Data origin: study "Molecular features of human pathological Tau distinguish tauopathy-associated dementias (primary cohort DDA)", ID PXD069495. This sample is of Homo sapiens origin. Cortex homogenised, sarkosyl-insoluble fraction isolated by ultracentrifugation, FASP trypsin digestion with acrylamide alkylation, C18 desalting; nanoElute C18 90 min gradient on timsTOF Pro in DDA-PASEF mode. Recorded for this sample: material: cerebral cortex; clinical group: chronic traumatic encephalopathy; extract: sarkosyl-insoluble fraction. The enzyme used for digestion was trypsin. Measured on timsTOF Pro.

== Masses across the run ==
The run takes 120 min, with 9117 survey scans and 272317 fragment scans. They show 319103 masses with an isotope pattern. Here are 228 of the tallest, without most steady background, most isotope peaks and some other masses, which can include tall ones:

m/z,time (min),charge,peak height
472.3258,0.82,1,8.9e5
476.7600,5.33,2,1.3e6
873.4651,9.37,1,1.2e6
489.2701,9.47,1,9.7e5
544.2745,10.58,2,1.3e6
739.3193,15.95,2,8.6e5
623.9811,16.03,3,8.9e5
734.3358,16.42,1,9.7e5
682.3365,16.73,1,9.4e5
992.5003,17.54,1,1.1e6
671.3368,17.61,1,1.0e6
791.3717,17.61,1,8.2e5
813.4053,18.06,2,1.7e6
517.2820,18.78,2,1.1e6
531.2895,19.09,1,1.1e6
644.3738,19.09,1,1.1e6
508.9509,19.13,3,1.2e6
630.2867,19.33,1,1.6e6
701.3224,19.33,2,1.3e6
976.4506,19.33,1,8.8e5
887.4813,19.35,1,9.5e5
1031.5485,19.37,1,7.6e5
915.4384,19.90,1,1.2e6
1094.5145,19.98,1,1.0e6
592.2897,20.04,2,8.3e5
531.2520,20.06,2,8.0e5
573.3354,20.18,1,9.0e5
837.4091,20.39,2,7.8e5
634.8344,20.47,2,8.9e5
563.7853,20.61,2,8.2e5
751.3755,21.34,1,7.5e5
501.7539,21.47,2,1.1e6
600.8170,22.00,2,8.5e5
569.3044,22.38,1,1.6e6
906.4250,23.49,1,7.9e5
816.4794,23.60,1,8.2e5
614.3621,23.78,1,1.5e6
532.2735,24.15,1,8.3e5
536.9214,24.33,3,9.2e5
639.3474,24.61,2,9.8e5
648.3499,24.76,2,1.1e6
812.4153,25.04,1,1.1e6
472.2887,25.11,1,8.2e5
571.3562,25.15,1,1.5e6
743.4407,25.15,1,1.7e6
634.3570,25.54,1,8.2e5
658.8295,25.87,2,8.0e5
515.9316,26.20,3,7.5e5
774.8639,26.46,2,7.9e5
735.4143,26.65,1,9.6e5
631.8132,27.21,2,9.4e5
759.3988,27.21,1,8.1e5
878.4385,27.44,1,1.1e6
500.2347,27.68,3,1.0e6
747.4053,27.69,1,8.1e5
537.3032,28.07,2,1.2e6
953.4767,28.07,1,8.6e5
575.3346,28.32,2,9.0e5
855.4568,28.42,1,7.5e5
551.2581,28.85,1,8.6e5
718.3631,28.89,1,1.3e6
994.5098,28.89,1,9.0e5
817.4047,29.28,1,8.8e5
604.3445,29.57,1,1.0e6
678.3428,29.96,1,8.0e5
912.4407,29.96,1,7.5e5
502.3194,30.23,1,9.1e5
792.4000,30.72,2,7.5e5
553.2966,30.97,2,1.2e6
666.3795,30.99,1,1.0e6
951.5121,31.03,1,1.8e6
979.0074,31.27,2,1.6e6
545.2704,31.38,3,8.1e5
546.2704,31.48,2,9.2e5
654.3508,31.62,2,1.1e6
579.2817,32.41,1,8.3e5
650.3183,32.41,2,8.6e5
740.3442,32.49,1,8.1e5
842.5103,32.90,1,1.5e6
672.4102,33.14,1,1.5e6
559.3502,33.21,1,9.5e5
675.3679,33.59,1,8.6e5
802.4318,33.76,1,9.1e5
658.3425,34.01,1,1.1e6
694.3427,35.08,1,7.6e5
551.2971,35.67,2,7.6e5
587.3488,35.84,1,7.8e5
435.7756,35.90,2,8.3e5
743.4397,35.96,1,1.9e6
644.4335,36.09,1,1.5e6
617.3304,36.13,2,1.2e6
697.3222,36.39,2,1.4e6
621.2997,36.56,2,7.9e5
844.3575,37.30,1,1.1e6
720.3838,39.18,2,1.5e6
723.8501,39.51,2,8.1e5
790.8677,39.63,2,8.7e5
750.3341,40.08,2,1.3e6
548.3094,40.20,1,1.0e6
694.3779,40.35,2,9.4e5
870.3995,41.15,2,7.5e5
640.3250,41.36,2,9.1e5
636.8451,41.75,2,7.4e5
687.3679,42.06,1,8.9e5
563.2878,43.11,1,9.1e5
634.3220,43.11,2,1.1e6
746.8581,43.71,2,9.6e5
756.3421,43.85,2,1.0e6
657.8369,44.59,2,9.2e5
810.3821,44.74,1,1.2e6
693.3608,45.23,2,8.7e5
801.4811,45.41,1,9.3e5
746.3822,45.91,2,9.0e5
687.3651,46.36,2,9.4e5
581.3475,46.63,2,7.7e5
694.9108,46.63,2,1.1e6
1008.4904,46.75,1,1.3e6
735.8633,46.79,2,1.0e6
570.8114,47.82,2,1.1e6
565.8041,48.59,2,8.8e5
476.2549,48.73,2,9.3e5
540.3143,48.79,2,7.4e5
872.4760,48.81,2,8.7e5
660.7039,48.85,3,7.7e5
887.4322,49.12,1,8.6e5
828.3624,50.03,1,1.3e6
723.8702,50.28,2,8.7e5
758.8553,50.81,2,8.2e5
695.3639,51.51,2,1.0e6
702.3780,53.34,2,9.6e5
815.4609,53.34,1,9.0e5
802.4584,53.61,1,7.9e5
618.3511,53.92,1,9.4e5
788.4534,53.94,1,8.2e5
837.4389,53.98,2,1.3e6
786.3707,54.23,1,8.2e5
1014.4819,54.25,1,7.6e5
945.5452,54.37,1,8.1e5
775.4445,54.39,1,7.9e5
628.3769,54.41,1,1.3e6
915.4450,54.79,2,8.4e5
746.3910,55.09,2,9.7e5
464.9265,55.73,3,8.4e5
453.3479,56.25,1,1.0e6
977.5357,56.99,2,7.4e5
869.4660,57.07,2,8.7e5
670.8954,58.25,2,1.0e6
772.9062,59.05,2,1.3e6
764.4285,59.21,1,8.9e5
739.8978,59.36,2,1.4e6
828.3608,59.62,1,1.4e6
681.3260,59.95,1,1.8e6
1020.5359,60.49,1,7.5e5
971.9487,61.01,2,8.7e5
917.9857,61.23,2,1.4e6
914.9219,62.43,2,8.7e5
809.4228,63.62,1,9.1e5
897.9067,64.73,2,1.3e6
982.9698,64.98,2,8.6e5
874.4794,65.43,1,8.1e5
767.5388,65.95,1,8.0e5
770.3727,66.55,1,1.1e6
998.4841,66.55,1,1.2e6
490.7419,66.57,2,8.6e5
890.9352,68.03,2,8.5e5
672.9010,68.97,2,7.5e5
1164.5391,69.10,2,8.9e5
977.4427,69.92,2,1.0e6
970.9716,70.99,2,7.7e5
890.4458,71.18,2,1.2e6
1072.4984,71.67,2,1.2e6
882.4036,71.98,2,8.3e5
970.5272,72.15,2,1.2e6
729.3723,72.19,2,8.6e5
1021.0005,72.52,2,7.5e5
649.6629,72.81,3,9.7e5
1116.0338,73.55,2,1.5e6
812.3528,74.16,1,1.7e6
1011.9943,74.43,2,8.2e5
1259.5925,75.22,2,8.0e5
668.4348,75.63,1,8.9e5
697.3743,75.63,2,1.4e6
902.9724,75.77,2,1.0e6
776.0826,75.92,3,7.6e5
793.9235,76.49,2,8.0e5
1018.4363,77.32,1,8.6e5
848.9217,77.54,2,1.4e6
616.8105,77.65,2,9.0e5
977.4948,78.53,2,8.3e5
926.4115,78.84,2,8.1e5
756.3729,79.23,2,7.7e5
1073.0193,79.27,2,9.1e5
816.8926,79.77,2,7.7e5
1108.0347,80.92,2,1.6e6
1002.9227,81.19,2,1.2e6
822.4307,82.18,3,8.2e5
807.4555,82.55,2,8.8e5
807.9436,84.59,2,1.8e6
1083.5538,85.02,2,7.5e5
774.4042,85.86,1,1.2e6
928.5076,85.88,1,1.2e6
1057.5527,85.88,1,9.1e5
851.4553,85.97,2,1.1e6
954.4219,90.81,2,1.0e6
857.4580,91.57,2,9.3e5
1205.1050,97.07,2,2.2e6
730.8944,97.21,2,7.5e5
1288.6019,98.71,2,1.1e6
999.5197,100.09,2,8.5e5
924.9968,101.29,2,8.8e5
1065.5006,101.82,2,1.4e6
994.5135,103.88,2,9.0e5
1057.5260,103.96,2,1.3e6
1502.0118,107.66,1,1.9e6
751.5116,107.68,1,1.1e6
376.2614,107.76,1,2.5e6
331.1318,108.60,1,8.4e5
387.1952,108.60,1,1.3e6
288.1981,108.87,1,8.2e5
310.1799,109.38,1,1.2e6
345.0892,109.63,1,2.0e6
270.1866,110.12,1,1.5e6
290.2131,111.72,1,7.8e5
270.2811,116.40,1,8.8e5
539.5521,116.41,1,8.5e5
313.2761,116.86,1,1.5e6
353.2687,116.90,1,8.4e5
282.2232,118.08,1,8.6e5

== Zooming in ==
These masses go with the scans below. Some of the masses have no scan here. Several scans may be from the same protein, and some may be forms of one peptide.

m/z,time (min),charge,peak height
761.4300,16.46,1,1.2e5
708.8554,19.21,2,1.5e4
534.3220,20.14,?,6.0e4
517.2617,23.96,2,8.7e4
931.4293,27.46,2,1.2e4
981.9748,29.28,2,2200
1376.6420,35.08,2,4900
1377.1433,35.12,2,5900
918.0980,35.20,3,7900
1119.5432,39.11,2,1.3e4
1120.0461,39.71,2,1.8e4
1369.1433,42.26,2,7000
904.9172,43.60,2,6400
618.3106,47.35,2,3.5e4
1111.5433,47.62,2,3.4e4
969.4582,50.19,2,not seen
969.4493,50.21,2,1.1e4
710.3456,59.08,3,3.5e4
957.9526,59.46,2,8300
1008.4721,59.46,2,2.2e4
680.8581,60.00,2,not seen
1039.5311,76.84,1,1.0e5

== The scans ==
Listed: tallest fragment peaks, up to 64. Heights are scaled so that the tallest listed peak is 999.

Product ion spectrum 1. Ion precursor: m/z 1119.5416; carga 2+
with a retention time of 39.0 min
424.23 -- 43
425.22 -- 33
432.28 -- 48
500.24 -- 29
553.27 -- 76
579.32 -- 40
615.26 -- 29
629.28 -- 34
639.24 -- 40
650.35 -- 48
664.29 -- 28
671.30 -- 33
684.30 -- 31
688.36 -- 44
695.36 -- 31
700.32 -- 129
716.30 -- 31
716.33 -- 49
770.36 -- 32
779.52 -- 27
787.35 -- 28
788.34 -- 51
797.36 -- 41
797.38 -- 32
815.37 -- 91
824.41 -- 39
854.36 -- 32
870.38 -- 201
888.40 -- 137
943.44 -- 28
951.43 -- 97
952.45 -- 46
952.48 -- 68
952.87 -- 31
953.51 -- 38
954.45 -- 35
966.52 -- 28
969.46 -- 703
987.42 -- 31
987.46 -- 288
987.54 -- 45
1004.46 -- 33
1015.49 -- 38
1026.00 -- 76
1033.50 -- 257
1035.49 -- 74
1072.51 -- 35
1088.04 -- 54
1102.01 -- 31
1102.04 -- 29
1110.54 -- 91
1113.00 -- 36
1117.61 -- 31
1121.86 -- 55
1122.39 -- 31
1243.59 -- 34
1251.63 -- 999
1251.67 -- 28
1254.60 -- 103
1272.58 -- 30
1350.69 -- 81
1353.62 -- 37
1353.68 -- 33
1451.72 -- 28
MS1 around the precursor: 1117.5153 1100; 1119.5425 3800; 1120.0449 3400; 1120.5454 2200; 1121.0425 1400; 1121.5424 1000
Candidate: ATPATEESTVPTTQSSAM(+15.99)LATK, 90%
Source protein: CaM kinase-like vesicle-associated protein (CAMKV, Q8NCB2)
Peak identities: y12 at 1251.63, b10-H2O at 969.46, b10 at 987.46, y20²⁺ at 1033.50, b9-H2O at 870.38, b9 at 888.40, b7 at 700.32, precursor-H2O²⁺ at 1110.54, y13 at 1350.69, b6-H2O at 553.27, y9 at 952.48, y4 at 432.28, y6 at 650.35, b5-H2O at 424.23, y5 at 579.32, y8 at 824.41, int. PATEES at 615.26, b8 at 787.35, y14 at 1451.72

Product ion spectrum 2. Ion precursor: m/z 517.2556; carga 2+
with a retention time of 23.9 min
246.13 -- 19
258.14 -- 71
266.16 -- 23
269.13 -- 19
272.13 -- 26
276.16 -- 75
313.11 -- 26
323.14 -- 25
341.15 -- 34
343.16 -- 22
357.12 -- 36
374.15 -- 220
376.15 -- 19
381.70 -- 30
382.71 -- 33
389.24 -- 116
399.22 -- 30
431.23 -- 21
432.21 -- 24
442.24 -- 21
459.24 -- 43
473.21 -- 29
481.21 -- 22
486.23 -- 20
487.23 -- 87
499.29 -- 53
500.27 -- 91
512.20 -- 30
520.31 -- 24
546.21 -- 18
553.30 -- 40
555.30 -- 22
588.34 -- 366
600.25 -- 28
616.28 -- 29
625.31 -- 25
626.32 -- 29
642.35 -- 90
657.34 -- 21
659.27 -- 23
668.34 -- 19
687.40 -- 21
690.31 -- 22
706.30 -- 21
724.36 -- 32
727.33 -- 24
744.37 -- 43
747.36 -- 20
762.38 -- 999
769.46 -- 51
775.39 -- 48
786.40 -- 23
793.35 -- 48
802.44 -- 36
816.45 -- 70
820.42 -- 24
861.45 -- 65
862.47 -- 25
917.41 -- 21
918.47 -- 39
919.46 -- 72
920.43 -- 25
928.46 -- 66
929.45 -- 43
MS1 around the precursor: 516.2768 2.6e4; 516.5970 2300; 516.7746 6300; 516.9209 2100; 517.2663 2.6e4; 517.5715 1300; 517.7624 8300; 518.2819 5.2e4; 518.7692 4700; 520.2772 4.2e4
Candidate: DGVC(+71.04)AQIEK, 99%
Source protein: CaM kinase-like vesicle-associated protein (CAMKV, Q8NCB2)
Peak identities: y6 at 762.38, y5 at 588.34, int. C(+71.04)AQ at 374.15, y3 at 389.24, y4-NH3 at 500.27, int. C(+71.04)AQI at 487.23, y2 at 276.16, y2-H2O at 258.14, y7 at 861.45, y4-H2O at 499.29, y6-H2O at 744.37, y8 at 918.47, y6²⁺ at 381.70, b3 at 272.13, int. AQIE at 442.24, y7²⁺ at 431.23

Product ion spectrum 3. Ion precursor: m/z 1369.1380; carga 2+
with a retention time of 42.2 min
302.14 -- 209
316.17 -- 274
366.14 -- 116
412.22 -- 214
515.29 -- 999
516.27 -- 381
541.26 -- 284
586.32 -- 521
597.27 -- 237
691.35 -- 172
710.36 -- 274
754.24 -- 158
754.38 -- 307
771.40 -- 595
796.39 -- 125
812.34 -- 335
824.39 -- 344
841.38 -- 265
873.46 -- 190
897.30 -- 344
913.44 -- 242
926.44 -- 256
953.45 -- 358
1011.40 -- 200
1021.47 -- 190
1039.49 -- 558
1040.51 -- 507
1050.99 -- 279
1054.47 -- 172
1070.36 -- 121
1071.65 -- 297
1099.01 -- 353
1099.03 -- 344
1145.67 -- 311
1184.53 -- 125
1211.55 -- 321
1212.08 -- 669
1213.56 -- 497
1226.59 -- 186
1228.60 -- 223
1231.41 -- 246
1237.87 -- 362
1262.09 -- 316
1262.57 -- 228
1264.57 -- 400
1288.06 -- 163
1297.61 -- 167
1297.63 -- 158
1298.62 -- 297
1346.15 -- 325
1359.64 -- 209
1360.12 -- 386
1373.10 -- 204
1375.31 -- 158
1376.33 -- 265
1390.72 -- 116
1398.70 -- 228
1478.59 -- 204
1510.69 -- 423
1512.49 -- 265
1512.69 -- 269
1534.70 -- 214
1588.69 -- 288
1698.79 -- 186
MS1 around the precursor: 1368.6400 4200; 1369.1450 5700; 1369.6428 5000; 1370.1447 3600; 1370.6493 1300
Candidate: AAATPEPAMAQPDSTAPEGATGQAPPSSK via the M+1 peak, 70%
Source protein: CaM kinase-like vesicle-associated protein (CAMKV, Q8NCB2), if the peptide is right
Peak identities: y5 at 515.29, y8 at 771.40, b11 at 1039.49, y6 at 586.32, b16 at 1510.69, precursor-NH3²⁺ at 1360.12, y25²⁺ at 1211.55, y26²⁺ at 1262.09, y8-NH3 at 754.38, b6 at 541.26, y10-NH3 at 926.44, y19²⁺ at 913.44, int. PEPAMA at 597.27, y15 at 1398.70, b5 at 412.22, precursor-H2O²⁺ at 1359.64, b11-H2O at 1021.47, y13 at 1226.59, y27²⁺ at 1297.61, y14 at 1297.63

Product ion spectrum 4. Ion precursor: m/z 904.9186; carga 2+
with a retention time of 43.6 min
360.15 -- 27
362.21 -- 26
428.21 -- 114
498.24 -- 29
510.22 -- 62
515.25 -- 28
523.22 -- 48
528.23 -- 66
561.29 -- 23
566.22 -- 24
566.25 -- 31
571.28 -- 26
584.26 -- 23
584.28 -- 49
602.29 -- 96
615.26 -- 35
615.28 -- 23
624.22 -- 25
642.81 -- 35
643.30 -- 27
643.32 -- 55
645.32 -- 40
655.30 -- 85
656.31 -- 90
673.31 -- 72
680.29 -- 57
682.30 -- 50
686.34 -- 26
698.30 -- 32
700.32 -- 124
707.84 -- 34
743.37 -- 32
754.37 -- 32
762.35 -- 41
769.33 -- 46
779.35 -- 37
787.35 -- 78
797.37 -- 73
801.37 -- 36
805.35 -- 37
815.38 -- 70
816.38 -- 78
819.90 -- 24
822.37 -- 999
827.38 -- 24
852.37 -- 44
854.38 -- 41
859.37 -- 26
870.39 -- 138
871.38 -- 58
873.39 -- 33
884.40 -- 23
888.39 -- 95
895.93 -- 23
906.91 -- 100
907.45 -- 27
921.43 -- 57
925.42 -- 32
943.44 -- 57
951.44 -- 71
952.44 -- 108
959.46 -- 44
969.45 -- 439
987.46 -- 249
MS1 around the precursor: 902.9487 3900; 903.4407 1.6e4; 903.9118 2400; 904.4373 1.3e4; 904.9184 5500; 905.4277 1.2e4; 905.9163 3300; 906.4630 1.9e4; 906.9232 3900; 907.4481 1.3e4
Against scan 1, the neutral mass is about 429.25 Da lighter. Recurring here: that scan's b7, b8, b9 and b10. Moved by the same mass: that scan's y12 to 822.37 (y8 here), y13 to 921.43 (y9 here).
Candidate: ATPATEESTVPTTQSSAM, 90%
Source protein: CaM kinase-like vesicle-associated protein (CAMKV, Q8NCB2)
Peak identities: y8 at 822.37, b10-H2O at 969.45, b10 at 987.46, b9-H2O at 870.39, b7 at 700.32, int. PTTQ at 428.21, b9 at 888.39, b8 at 787.35, int. PATEE at 528.23, y9 at 921.43, b7-H2O at 682.30, y5 at 523.22, b8-H2O at 769.33, y8-NH3 at 805.35, int. PATEES at 615.26, int. PTTQS at 515.25, b6 at 571.28

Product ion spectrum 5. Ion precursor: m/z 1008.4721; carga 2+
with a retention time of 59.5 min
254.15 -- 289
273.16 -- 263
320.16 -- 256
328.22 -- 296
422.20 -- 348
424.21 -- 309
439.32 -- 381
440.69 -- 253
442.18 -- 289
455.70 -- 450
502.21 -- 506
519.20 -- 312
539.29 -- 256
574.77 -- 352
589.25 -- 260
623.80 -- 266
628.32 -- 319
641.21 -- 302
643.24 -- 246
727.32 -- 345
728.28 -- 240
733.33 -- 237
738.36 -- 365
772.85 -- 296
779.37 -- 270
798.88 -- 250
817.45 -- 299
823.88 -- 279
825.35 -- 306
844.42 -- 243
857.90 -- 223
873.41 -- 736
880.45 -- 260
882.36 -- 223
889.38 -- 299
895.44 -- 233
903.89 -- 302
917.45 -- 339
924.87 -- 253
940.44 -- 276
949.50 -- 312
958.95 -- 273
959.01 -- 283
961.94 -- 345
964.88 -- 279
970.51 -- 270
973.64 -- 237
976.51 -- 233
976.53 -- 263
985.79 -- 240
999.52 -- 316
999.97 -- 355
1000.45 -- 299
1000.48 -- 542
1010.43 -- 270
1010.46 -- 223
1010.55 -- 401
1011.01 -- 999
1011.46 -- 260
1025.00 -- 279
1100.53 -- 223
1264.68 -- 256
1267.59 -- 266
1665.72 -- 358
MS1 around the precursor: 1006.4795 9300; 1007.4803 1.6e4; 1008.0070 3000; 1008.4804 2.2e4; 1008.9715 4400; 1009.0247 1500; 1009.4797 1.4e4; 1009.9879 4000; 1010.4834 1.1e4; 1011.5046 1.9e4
Candidate: TAEEAISHEWISGNAASDK, 25%
Source protein: CaM kinase-like vesicle-associated protein (CAMKV, Q8NCB2), if the peptide is right
Peak identities: b5 at 502.21, precursor-NH3²⁺ at 999.97, b11 at 1267.59, b15²⁺ at 798.88, y9-H2O at 844.42, y16²⁺ at 857.90

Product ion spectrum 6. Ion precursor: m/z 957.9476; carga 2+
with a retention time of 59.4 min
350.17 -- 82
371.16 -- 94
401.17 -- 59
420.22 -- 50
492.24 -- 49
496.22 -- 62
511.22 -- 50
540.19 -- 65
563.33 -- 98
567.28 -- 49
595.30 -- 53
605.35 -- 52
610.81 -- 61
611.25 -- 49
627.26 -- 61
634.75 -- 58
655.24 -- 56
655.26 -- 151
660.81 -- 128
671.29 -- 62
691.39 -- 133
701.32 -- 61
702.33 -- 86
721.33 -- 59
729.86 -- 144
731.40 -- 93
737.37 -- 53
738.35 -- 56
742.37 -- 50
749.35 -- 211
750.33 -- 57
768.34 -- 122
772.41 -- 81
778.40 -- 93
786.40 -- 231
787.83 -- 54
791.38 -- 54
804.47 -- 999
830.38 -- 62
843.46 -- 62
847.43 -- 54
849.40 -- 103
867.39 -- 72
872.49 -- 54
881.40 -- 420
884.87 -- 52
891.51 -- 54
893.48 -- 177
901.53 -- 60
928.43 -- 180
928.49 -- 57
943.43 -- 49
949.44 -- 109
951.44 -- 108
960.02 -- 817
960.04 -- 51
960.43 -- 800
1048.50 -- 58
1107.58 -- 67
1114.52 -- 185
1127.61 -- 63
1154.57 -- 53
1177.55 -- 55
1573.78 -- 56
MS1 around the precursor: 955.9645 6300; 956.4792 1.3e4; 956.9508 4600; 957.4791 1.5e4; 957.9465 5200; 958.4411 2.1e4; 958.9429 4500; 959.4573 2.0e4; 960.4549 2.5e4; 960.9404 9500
Candidate: AEEAISHEWISGNAASDK, 65%
Source protein: CaM kinase-like vesicle-associated protein (CAMKV, Q8NCB2), if the peptide is right
Peak identities: y8 at 749.35, precursor-NH3²⁺ at 949.44, y16-NH3²⁺ at 849.40, b8 at 867.39, y13²⁺ at 701.32, b4 at 401.17, y10 at 1048.50, b7 at 738.35, y11 at 1177.55, y4 at 420.22

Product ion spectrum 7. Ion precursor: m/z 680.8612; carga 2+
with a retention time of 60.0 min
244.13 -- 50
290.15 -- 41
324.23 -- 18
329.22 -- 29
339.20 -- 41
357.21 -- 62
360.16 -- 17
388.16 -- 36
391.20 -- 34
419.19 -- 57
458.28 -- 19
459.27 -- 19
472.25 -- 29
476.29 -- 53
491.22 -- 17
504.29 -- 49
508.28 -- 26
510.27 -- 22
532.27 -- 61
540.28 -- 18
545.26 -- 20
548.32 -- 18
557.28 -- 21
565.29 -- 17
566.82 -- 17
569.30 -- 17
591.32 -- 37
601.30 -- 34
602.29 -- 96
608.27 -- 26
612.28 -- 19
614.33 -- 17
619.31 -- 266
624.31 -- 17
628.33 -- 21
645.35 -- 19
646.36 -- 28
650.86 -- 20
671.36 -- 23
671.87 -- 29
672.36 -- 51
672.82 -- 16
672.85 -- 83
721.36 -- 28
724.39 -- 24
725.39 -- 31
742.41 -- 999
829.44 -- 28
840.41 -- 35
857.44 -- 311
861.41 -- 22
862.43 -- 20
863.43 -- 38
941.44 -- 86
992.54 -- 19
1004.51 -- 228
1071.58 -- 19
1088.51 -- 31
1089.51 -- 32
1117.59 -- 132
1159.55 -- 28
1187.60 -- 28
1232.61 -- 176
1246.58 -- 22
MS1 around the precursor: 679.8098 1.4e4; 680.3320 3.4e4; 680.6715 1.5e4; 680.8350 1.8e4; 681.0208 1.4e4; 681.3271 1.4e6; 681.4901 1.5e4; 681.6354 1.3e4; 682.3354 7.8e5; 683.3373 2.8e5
Candidate: none found
Seems to contain ions of: ISAFGYLEC(+71.04)SAK (2+, m/z 680.34): y5 at 608.27, y6 at 721.36, y8 at 941.44, y9 at 1088.51, y10 at 1159.55, y11 at 1246.58

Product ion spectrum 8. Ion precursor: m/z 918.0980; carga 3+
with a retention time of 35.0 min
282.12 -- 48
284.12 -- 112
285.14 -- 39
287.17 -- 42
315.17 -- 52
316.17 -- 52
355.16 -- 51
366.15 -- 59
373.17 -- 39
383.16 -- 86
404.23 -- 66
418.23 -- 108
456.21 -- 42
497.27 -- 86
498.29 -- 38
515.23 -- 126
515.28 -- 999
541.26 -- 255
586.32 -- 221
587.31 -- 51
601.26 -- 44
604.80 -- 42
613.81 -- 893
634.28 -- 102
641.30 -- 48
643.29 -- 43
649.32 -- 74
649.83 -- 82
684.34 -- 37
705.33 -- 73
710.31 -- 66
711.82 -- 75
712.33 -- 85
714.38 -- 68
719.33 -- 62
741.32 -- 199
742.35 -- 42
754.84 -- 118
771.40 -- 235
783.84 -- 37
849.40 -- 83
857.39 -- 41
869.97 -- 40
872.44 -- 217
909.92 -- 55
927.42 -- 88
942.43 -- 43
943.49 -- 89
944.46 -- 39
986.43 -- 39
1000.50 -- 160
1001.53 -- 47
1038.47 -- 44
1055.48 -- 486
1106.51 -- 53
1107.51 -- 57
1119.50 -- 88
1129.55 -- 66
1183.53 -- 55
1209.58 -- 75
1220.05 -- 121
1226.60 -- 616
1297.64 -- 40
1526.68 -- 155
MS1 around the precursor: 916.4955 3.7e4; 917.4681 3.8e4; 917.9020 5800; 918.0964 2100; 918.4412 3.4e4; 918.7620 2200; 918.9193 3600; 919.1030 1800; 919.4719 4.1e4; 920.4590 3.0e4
Candidate: AAATPEPAM(+15.99)AQPDSTAPEGATGQAPPSSK, 99%
Source protein: CaM kinase-like vesicle-associated protein (CAMKV, Q8NCB2)
Peak identities: y5 at 515.28, y13²⁺ at 613.81, y13 at 1226.60, b11 at 1055.48, b6 at 541.26, y8 at 771.40, y6 at 586.32, y9 at 872.44, y11 at 1000.50, b16 at 1526.68, int. PAM(+15.99)AQ at 515.23, int. PEG at 284.12, y4 at 418.23, y10 at 943.49, b10 at 927.42, y5-H2O at 497.27, y18²⁺ at 849.40, y14²⁺ isotope at 649.83, y13-NH3 at 1209.58, y14²⁺ at 649.32, y7 at 714.38, y12 at 1129.55, y23²⁺ at 1106.51, b4 at 315.17, int. APEG at 355.16, int. PEGAT at 456.21, y13-H2O²⁺ at 604.80, a4 at 287.17, y14 at 1297.64

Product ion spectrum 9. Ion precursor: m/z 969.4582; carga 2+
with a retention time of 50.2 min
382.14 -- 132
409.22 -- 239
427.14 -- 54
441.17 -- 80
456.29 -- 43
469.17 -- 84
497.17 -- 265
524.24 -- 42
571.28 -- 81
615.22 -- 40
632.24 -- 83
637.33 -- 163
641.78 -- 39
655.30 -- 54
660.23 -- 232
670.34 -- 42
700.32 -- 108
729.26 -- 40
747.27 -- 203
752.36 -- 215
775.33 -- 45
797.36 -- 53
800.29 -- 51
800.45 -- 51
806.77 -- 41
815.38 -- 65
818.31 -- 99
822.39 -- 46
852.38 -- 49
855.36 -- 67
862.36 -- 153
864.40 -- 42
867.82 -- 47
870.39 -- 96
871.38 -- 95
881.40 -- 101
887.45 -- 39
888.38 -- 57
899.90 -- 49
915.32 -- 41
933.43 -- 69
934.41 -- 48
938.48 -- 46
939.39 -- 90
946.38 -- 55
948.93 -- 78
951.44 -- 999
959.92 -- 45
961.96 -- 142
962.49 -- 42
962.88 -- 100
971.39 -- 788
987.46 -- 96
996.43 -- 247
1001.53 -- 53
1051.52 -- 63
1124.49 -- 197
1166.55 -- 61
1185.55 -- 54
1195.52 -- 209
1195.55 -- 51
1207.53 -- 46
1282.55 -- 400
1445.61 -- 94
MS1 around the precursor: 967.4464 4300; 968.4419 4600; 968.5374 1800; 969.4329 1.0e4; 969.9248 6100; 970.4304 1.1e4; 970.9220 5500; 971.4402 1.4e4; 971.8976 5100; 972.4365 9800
Relative to scan 1, the neutral mass is about 300.17 Da lighter. Recurring here: scan 1's b7 and b10. Moved by the same mass: scan 1's y8 to 524.24 (y5 here), y12 to 951.44 (y9 here).
Candidate: ATPATEESTVPTTQSSAM(+15.99)L, 85%
Source protein: CaM kinase-like vesicle-associated protein (CAMKV, Q8NCB2)
Peak identities: y9 at 951.44, b7 at 700.32, b10 at 987.46, b9-H2O at 870.39, b6 at 571.28, y9-H2O at 933.43, b12 at 1185.55, y9-NH3 at 934.41, y5 at 524.24, y9-CH4SO at 887.45

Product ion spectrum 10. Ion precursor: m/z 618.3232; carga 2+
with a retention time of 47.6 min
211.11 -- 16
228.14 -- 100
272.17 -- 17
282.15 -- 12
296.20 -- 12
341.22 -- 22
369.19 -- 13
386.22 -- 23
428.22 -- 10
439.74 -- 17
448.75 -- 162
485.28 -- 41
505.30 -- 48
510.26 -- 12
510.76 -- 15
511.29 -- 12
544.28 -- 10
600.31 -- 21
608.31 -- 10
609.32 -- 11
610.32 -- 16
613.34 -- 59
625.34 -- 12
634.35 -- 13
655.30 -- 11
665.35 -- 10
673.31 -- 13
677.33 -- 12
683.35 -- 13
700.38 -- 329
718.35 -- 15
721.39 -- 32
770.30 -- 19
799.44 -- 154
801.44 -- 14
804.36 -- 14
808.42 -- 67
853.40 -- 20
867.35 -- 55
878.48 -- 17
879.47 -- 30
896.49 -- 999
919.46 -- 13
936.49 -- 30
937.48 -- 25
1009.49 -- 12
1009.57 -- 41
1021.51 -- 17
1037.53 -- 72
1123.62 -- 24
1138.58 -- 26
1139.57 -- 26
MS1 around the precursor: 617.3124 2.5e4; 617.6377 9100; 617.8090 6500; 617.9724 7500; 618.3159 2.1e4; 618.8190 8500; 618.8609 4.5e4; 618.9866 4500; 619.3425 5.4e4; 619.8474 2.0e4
Candidate: PTTQSSAMLATK, 90%
Source protein: CaM kinase-like vesicle-associated protein (CAMKV, Q8NCB2)
Peak identities: y10 at 1037.53, y8 at 808.42, y7 at 721.39, y9 at 936.49, y11 at 1138.58, y10-NH3²⁺ at 510.76, b8 at 804.36, y6 at 634.35, b7 at 673.31, y9-NH3 at 919.46, y10-H2O²⁺ at 510.26, b3-H2O at 282.15, b7-H2O at 655.30, precursor-H2O²⁺ at 609.32, b4 at 428.22

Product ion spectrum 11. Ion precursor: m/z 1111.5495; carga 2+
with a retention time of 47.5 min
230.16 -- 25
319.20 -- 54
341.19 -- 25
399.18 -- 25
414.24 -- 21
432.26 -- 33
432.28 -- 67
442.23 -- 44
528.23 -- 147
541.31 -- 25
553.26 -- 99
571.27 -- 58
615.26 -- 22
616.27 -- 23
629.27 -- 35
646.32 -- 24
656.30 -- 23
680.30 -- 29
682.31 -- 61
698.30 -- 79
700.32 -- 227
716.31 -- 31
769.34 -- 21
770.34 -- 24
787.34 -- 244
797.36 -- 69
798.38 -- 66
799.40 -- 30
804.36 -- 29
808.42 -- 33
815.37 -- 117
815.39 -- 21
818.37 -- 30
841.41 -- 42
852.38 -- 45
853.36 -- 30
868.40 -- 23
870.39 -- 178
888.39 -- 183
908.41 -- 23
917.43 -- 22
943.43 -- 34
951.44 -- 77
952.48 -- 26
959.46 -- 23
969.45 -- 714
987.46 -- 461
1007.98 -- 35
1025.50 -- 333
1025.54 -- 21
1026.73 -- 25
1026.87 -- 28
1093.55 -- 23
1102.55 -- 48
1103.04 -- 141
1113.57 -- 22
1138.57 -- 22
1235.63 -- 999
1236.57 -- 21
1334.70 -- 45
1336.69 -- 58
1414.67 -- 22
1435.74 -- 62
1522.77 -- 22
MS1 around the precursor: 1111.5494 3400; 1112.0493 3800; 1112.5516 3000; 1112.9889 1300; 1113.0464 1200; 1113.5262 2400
Relative to scan 1, this peptide measures about 15.98 Da lighter. The peaks in common include scan 1's b7, b8, b9, b10 and y4. Moved by the same mass, divided by the ion's charge: that scan's y8 to 808.42, y12 to 1235.63, y13 to 1334.70, y14 to 1435.74, y20²⁺ to 1025.50.
Candidate: ATPATEESTVPTTQSSAMLATK, 99%
Source protein: CaM kinase-like vesicle-associated protein (CAMKV, Q8NCB2)
Peak identities: y12 at 1235.63, b10-H2O at 969.45, b10 at 987.46, y20²⁺ at 1025.50, b8 at 787.34, b7 at 700.32, b9 at 888.39, b9-H2O at 870.39, int. PATEE at 528.23, precursor-NH3²⁺ at 1103.04, b6-H2O at 553.26, y4 at 432.28, y14 at 1435.74, b7-H2O at 682.31, b6 at 571.27, y3 at 319.20, precursor-H2O²⁺ at 1102.55, y13 at 1334.70, b5 at 442.23, y8 at 808.42, int. PATE at 399.18, a10 at 959.46, y15 at 1522.77, int. PATEES at 615.26, y11 at 1138.57, b14 at 1414.67, b8-H2O at 769.34

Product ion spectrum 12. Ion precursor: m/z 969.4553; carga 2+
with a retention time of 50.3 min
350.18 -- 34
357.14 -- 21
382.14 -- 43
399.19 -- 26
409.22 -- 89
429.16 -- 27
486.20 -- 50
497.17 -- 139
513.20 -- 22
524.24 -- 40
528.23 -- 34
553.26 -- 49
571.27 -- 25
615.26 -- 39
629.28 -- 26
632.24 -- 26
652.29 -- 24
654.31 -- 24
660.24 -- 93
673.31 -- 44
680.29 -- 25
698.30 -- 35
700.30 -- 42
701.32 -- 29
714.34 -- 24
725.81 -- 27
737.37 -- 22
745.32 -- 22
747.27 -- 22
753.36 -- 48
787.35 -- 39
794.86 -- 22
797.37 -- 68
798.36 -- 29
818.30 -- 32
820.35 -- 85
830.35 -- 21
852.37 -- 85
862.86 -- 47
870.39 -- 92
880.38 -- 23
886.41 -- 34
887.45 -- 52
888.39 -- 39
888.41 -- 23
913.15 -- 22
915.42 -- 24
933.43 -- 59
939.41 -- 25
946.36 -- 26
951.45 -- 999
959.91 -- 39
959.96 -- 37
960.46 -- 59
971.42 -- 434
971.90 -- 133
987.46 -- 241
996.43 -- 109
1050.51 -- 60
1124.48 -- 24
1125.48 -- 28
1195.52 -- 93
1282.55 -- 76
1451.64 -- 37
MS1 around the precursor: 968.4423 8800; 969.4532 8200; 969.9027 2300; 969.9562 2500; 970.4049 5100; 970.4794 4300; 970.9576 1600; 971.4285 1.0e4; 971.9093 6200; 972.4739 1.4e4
The same precursor as scan 9 and at about the same time. Recurring here: scan 9's b6, b7, b10, y5 and y9.
Candidate: ATPATEESTVPTTQSSAM(+15.99)L, 99%
Source protein: CaM kinase-like vesicle-associated protein (CAMKV, Q8NCB2)
Peak identities: y9 at 951.45, b10 at 987.46, b9-H2O at 870.39, y10 at 1050.51, y9-H2O at 933.43, precursor-H2O²⁺ at 960.46, y9-CH4SO at 887.45, b6-H2O at 553.26, y7 at 753.36, b7 at 700.30, y5 at 524.24, b8 at 787.35, int. PATEES at 615.26, b9 at 888.39, y3 at 350.18, int. PATEE at 528.23, b6 at 571.27, y6 at 652.29

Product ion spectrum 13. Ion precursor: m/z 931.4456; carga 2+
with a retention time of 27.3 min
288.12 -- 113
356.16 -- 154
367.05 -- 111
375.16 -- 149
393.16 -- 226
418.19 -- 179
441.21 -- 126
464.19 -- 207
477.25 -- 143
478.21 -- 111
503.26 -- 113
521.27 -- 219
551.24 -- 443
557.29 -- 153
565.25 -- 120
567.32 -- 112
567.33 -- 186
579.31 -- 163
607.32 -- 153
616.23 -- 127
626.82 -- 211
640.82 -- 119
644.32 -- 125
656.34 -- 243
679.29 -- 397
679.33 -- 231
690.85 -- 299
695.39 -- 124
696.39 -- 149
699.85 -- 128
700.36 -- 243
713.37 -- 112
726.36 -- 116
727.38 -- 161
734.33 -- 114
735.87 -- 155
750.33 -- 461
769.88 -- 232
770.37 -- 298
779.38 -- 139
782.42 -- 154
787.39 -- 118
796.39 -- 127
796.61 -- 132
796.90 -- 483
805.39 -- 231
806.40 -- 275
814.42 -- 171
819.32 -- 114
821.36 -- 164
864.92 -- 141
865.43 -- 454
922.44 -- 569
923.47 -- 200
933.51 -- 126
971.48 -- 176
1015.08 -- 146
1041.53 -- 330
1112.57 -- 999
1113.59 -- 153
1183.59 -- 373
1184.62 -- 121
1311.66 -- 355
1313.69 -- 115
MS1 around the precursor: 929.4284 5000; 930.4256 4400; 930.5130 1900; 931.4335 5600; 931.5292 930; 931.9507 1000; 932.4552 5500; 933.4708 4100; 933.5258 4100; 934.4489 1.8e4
Candidate: LRAPEQSSTAAAQSASATD, 99%
Source protein: CaM kinase-like vesicle-associated protein (CAMKV, Q8NCB2)
Peak identities: b11 at 1112.57, precursor-H2O²⁺ at 922.44, y8 at 750.33, y6 at 551.24, y7 at 679.29, b12 at 1183.59, b13 at 1311.66, b10 at 1041.53, b14-H2O²⁺ at 690.85, b16-NH3²⁺ at 770.37, b13²⁺ at 656.34, b16-H2O²⁺ at 769.88, b17-H2O²⁺ at 805.39, y4 at 393.16, b10²⁺ at 521.27, y5 at 464.19, b17²⁺ at 814.42, y9 at 821.36, b7 at 782.42, y4-H2O at 375.16, b9-NH3²⁺ at 477.25, b18²⁺ at 864.92, b14²⁺ at 699.85, b6 at 695.39, b15-H2O²⁺ at 726.36, y3-H2O at 288.12, b5 at 567.32

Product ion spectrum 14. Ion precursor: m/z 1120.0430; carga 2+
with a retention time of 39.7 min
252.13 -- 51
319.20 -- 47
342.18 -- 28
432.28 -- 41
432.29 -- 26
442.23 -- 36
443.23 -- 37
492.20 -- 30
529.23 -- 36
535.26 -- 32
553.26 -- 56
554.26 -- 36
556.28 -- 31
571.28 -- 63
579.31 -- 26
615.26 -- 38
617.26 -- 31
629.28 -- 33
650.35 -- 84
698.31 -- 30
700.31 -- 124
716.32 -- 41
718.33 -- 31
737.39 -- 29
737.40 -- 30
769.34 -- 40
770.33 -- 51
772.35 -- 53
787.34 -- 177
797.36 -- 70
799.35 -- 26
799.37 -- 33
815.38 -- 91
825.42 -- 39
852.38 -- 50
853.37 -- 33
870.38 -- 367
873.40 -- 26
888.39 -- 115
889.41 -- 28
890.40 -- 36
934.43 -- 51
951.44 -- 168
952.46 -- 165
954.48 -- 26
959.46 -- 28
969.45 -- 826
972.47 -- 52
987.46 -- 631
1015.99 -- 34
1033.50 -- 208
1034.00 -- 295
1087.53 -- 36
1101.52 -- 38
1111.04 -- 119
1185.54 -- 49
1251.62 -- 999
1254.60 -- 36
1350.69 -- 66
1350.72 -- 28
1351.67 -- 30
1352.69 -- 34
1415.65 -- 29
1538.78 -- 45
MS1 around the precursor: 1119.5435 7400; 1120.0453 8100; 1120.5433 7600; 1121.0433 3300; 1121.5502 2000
Candidate: ATPATEESTVPTTQSSAM(+15.99)LATK via the M+1 peak, 90%
Source protein: CaM kinase-like vesicle-associated protein (CAMKV, Q8NCB2)
Peak identities: y12 at 1251.62, b10-H2O at 969.45, b10 at 987.46, b9-H2O at 870.38, y20²⁺ isotope at 1034.00, y20²⁺ at 1033.50, b8 at 787.34, b7 at 700.31, precursor-NH3²⁺ at 1111.04, b9 at 888.39, y6 at 650.35, y13 at 1350.69, b6 at 571.28, b6-H2O at 553.26, b3-H2O at 252.13, b12 at 1185.54, y3 at 319.20, y15 at 1538.78, y4 at 432.28, b8-H2O at 769.34, y16-H2O²⁺ at 825.42, b5 at 442.23, y7 at 737.39, y5 at 579.31

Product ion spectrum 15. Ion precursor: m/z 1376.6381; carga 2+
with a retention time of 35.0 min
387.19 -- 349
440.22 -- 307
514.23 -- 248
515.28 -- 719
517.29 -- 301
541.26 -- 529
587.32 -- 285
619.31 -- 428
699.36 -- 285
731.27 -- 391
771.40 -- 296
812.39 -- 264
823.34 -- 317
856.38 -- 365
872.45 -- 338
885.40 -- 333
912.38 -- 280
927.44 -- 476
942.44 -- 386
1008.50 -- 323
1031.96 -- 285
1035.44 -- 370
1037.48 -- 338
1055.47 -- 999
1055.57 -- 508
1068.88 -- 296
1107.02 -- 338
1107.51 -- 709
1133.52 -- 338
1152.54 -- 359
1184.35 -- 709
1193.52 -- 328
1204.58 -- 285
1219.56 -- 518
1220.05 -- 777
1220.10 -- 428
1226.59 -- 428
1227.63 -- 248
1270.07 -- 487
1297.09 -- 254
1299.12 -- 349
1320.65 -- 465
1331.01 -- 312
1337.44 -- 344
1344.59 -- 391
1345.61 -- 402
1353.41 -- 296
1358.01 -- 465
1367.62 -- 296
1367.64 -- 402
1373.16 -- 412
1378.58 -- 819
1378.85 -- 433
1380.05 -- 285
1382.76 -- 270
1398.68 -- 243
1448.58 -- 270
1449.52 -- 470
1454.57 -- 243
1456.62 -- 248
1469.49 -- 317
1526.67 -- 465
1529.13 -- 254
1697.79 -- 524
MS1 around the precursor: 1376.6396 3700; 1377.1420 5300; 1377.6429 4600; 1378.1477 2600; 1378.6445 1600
The same neutral mass as scan 8, in a different charge state and at about the same time. Recurring here: scan 8's b6, b10, b11, b16, y5, y8, y9 and y13.
Candidate: AAATPEPAM(+15.99)AQPDSTAPEGATGQAPPSSK, 90%
Source protein: CaM kinase-like vesicle-associated protein (CAMKV, Q8NCB2)
Peak identities: b11 at 1055.47, y5 at 515.28, b6 at 541.26, y18 at 1697.79, y25²⁺ at 1219.56, y26²⁺ at 1270.07, b10 at 927.44, b16 at 1526.67, y13 at 1226.59, precursor-H2O²⁺ at 1367.64, b9 at 856.38, b12 at 1152.54, y9 at 872.45, b11-H2O at 1037.48, y8 at 771.40, y27-NH3²⁺ at 1297.09, y15 at 1398.68

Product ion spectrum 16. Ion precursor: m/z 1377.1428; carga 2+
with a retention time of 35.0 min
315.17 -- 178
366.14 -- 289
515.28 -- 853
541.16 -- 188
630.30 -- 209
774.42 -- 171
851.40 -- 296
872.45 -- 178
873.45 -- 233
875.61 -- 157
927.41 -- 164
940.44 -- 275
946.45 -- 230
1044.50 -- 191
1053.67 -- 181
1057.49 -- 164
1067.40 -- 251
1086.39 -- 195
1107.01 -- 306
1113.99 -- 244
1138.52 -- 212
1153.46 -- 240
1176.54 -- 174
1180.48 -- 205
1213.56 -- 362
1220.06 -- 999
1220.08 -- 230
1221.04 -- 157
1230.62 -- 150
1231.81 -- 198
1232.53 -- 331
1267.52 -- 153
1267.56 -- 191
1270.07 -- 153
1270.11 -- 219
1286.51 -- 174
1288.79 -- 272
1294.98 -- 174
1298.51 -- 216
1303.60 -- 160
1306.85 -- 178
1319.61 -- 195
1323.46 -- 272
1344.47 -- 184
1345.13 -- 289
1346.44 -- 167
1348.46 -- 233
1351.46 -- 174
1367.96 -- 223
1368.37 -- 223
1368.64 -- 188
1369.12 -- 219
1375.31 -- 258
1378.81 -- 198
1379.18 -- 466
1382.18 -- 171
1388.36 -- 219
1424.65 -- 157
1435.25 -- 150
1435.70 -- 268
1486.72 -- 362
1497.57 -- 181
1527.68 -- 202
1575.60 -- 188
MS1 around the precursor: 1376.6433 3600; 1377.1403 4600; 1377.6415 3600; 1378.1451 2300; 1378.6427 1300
Candidate: unknown

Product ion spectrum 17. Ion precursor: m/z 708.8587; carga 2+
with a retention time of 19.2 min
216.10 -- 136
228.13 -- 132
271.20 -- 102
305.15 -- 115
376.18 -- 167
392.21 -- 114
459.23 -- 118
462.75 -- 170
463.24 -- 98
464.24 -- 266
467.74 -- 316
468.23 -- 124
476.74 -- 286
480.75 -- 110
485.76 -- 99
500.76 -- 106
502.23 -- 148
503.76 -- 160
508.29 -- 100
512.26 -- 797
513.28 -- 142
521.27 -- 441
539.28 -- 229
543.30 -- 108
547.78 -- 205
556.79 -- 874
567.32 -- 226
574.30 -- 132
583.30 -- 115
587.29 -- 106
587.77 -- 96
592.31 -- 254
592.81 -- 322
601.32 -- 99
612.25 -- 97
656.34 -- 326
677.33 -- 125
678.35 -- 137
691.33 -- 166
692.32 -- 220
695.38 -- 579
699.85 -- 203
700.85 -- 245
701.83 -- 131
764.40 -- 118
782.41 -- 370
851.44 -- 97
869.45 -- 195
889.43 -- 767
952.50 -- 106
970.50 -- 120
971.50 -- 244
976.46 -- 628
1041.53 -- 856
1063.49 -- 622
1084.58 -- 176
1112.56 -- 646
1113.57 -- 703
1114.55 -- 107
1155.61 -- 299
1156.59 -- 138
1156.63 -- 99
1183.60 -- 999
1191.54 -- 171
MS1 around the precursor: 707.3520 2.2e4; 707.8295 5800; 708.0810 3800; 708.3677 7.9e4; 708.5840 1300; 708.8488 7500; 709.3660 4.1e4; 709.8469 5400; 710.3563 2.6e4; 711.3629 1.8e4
Relative to scan 13, the neutral mass is about 445.17 Da lighter. Recurring here: that scan's b5, b6, b7, b10, b10²⁺, b11, b12 and b13²⁺. Shifted by that mass: scan 13's y9 to 376.18 (y4 here).
Candidate: LRAPEQSSTAAAQS, 99%
Source protein: CaM kinase-like vesicle-associated protein (CAMKV, Q8NCB2)
Peak identities: b12 at 1183.60, b11²⁺ at 556.79, b10 at 1041.53, b10-H2O²⁺ at 512.26, b11 isotope at 1113.57, b11 at 1112.56, b6 at 695.38, b10²⁺ at 521.27, b7 at 782.41, b13²⁺ at 656.34, b12²⁺ isotope at 592.81, a12 at 1155.61, b9-H2O²⁺ at 476.74, b12²⁺ at 592.31, b5 at 567.32, b11-H2O²⁺ at 547.78, precursor-H2O²⁺ at 699.85, b8 at 869.45, a11 at 1084.58, y4 at 376.18, b6-NH3 at 678.35, y2-H2O at 216.10, b9 at 970.50, b7-H2O at 764.40, b12-H2O²⁺ at 583.30, y3 at 305.15, b9-H2O at 952.50, b9²⁺ at 485.76, b8-H2O at 851.44

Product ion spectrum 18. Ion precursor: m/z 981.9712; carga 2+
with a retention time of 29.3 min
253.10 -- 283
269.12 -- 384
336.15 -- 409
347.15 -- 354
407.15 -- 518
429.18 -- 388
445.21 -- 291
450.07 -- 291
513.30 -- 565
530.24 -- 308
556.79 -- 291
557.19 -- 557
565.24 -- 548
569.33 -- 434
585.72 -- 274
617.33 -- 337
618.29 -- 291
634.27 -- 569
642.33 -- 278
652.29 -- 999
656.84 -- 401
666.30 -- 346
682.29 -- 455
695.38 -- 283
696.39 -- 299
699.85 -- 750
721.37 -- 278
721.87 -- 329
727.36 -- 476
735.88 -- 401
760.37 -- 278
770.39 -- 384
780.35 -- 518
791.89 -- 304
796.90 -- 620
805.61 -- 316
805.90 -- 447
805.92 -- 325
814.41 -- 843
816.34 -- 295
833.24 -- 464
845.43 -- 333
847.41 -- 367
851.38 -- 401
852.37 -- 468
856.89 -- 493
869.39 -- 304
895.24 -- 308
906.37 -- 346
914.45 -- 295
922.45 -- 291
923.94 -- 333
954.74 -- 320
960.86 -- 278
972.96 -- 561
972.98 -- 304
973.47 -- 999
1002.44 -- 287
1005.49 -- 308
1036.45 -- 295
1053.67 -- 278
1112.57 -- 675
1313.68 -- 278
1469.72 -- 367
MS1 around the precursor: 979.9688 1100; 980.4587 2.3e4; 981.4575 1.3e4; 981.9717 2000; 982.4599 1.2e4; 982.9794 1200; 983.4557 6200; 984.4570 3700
Relative to scan 13, the neutral mass is about 101.05 Da heavier. The peaks in common include that scan's b6, b11, b14²⁺ and b17²⁺. Moved by the same mass: scan 13's y5 to 565.24 (y6 here), y6 to 652.29 (y7 here), y7 to 780.35 (y8 here), y8 to 851.38 (y9 here).
Candidate: LRAPEQSSTAAAQSASATDT, 75%
Source protein: CaM kinase-like vesicle-associated protein (CAMKV, Q8NCB2), if the peptide is right
Peak identities: y7 at 652.29, precursor-NH3²⁺ at 973.47, b17²⁺ at 814.41, b14²⁺ at 699.85, b11 at 1112.57, y7-H2O at 634.27, precursor-H2O²⁺ at 972.96, y6 at 565.24, y8 at 780.35, b17-NH3²⁺ at 805.90, y3 at 336.15, y9 at 851.38, b15 at 1469.72, b11²⁺ at 556.79, b19²⁺ at 922.45, b6 at 695.38

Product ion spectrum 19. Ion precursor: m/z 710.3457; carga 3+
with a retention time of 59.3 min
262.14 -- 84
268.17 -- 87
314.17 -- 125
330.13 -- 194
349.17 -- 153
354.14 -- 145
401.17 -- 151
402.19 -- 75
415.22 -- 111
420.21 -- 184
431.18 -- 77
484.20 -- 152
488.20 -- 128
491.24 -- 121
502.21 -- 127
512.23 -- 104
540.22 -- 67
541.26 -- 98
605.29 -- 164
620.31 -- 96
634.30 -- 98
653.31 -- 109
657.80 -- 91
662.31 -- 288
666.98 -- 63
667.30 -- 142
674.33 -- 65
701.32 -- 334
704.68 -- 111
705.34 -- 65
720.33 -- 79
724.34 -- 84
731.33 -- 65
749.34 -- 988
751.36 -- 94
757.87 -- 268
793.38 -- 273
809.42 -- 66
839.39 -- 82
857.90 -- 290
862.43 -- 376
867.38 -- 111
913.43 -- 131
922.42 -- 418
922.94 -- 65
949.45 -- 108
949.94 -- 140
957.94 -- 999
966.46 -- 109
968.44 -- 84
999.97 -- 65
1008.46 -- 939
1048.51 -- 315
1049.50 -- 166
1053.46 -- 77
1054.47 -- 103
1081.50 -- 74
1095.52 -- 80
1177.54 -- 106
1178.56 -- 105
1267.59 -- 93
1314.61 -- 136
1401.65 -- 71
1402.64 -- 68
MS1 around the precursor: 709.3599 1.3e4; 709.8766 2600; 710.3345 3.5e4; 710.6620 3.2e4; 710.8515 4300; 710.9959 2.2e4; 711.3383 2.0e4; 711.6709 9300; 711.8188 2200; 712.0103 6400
Candidate: ITAEEAISHEWISGNAASDK, 99%
Source protein: CaM kinase-like vesicle-associated protein (CAMKV, Q8NCB2)
Peak identities: y18²⁺ at 957.94, y8 at 749.34, y19²⁺ at 1008.46, y17²⁺ at 922.42, y9 at 862.43, y13²⁺ at 701.32, y10 at 1048.51, y16²⁺ at 857.90, y7 at 662.31, y15²⁺ at 793.38, y14²⁺ at 757.87, int. AEE at 330.13, y4 at 420.21, y6 at 605.29, y3 at 349.17, int. SHE at 354.14, y12 at 1314.61, y17-H2O²⁺ at 913.43, int. EAI at 314.17, y5 at 491.24, b4 at 415.22, precursor-NH3³⁺ at 704.68, y11 at 1177.54, b11²⁺ at 634.30, b10²⁺ at 541.26, b11 at 1267.59, y12²⁺ at 657.80, b3-H2O at 268.17, y2 at 262.14, b10 at 1081.50, y13 at 1401.65, int. SHEW at 540.22, y8-H2O at 731.33, y19-NH3²⁺ at 999.97

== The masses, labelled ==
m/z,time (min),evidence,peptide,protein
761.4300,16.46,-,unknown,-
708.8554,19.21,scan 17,LRAPEQSSTAAAQS,CAMKV
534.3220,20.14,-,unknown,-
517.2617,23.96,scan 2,DGVC(+71.04)AQIEK,CAMKV
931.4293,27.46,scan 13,LRAPEQSSTAAAQSASATD,CAMKV
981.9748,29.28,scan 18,LRAPEQSSTAAAQSASATDT (uncertain),"CAMKV, if the peptide is right"
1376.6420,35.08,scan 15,AAATPEPAM(+15.99)AQPDSTAPEGATGQAPPSSK,CAMKV
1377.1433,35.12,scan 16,unknown,-
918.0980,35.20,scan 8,AAATPEPAM(+15.99)AQPDSTAPEGATGQAPPSSK,CAMKV
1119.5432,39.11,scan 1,ATPATEESTVPTTQSSAM(+15.99)LATK,CAMKV
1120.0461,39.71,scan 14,ATPATEESTVPTTQSSAM(+15.99)LATK via the M+1 peak,CAMKV
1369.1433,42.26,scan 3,AAATPEPAMAQPDSTAPEGATGQAPPSSK via the M+1 peak (uncertain),"CAMKV, if the peptide is right"
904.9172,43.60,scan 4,ATPATEESTVPTTQSSAM,CAMKV
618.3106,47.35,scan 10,PTTQSSAMLATK,CAMKV
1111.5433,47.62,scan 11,ATPATEESTVPTTQSSAMLATK,CAMKV
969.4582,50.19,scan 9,ATPATEESTVPTTQSSAM(+15.99)L,CAMKV
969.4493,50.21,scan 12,ATPATEESTVPTTQSSAM(+15.99)L,CAMKV
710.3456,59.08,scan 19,ITAEEAISHEWISGNAASDK,CAMKV
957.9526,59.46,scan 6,AEEAISHEWISGNAASDK (uncertain),"CAMKV, if the peptide is right"
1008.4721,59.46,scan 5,TAEEAISHEWISGNAASDK (only a guess),"CAMKV, if the peptide is right"
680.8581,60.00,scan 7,unknown,-
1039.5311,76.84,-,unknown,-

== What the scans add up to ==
- Scans 1, 2, 4, 8, 9, 10, 11, 12, 13, 14, 15, 17 and 19: 9 peptides of CaM kinase-like vesicle-associated protein (CAMKV, Q8NCB2). These scans cover residues 275-294, 298-306, 326-344 and 434-484 of its 501 residues. Scans 3, 5, 6 and 18 may belong here too.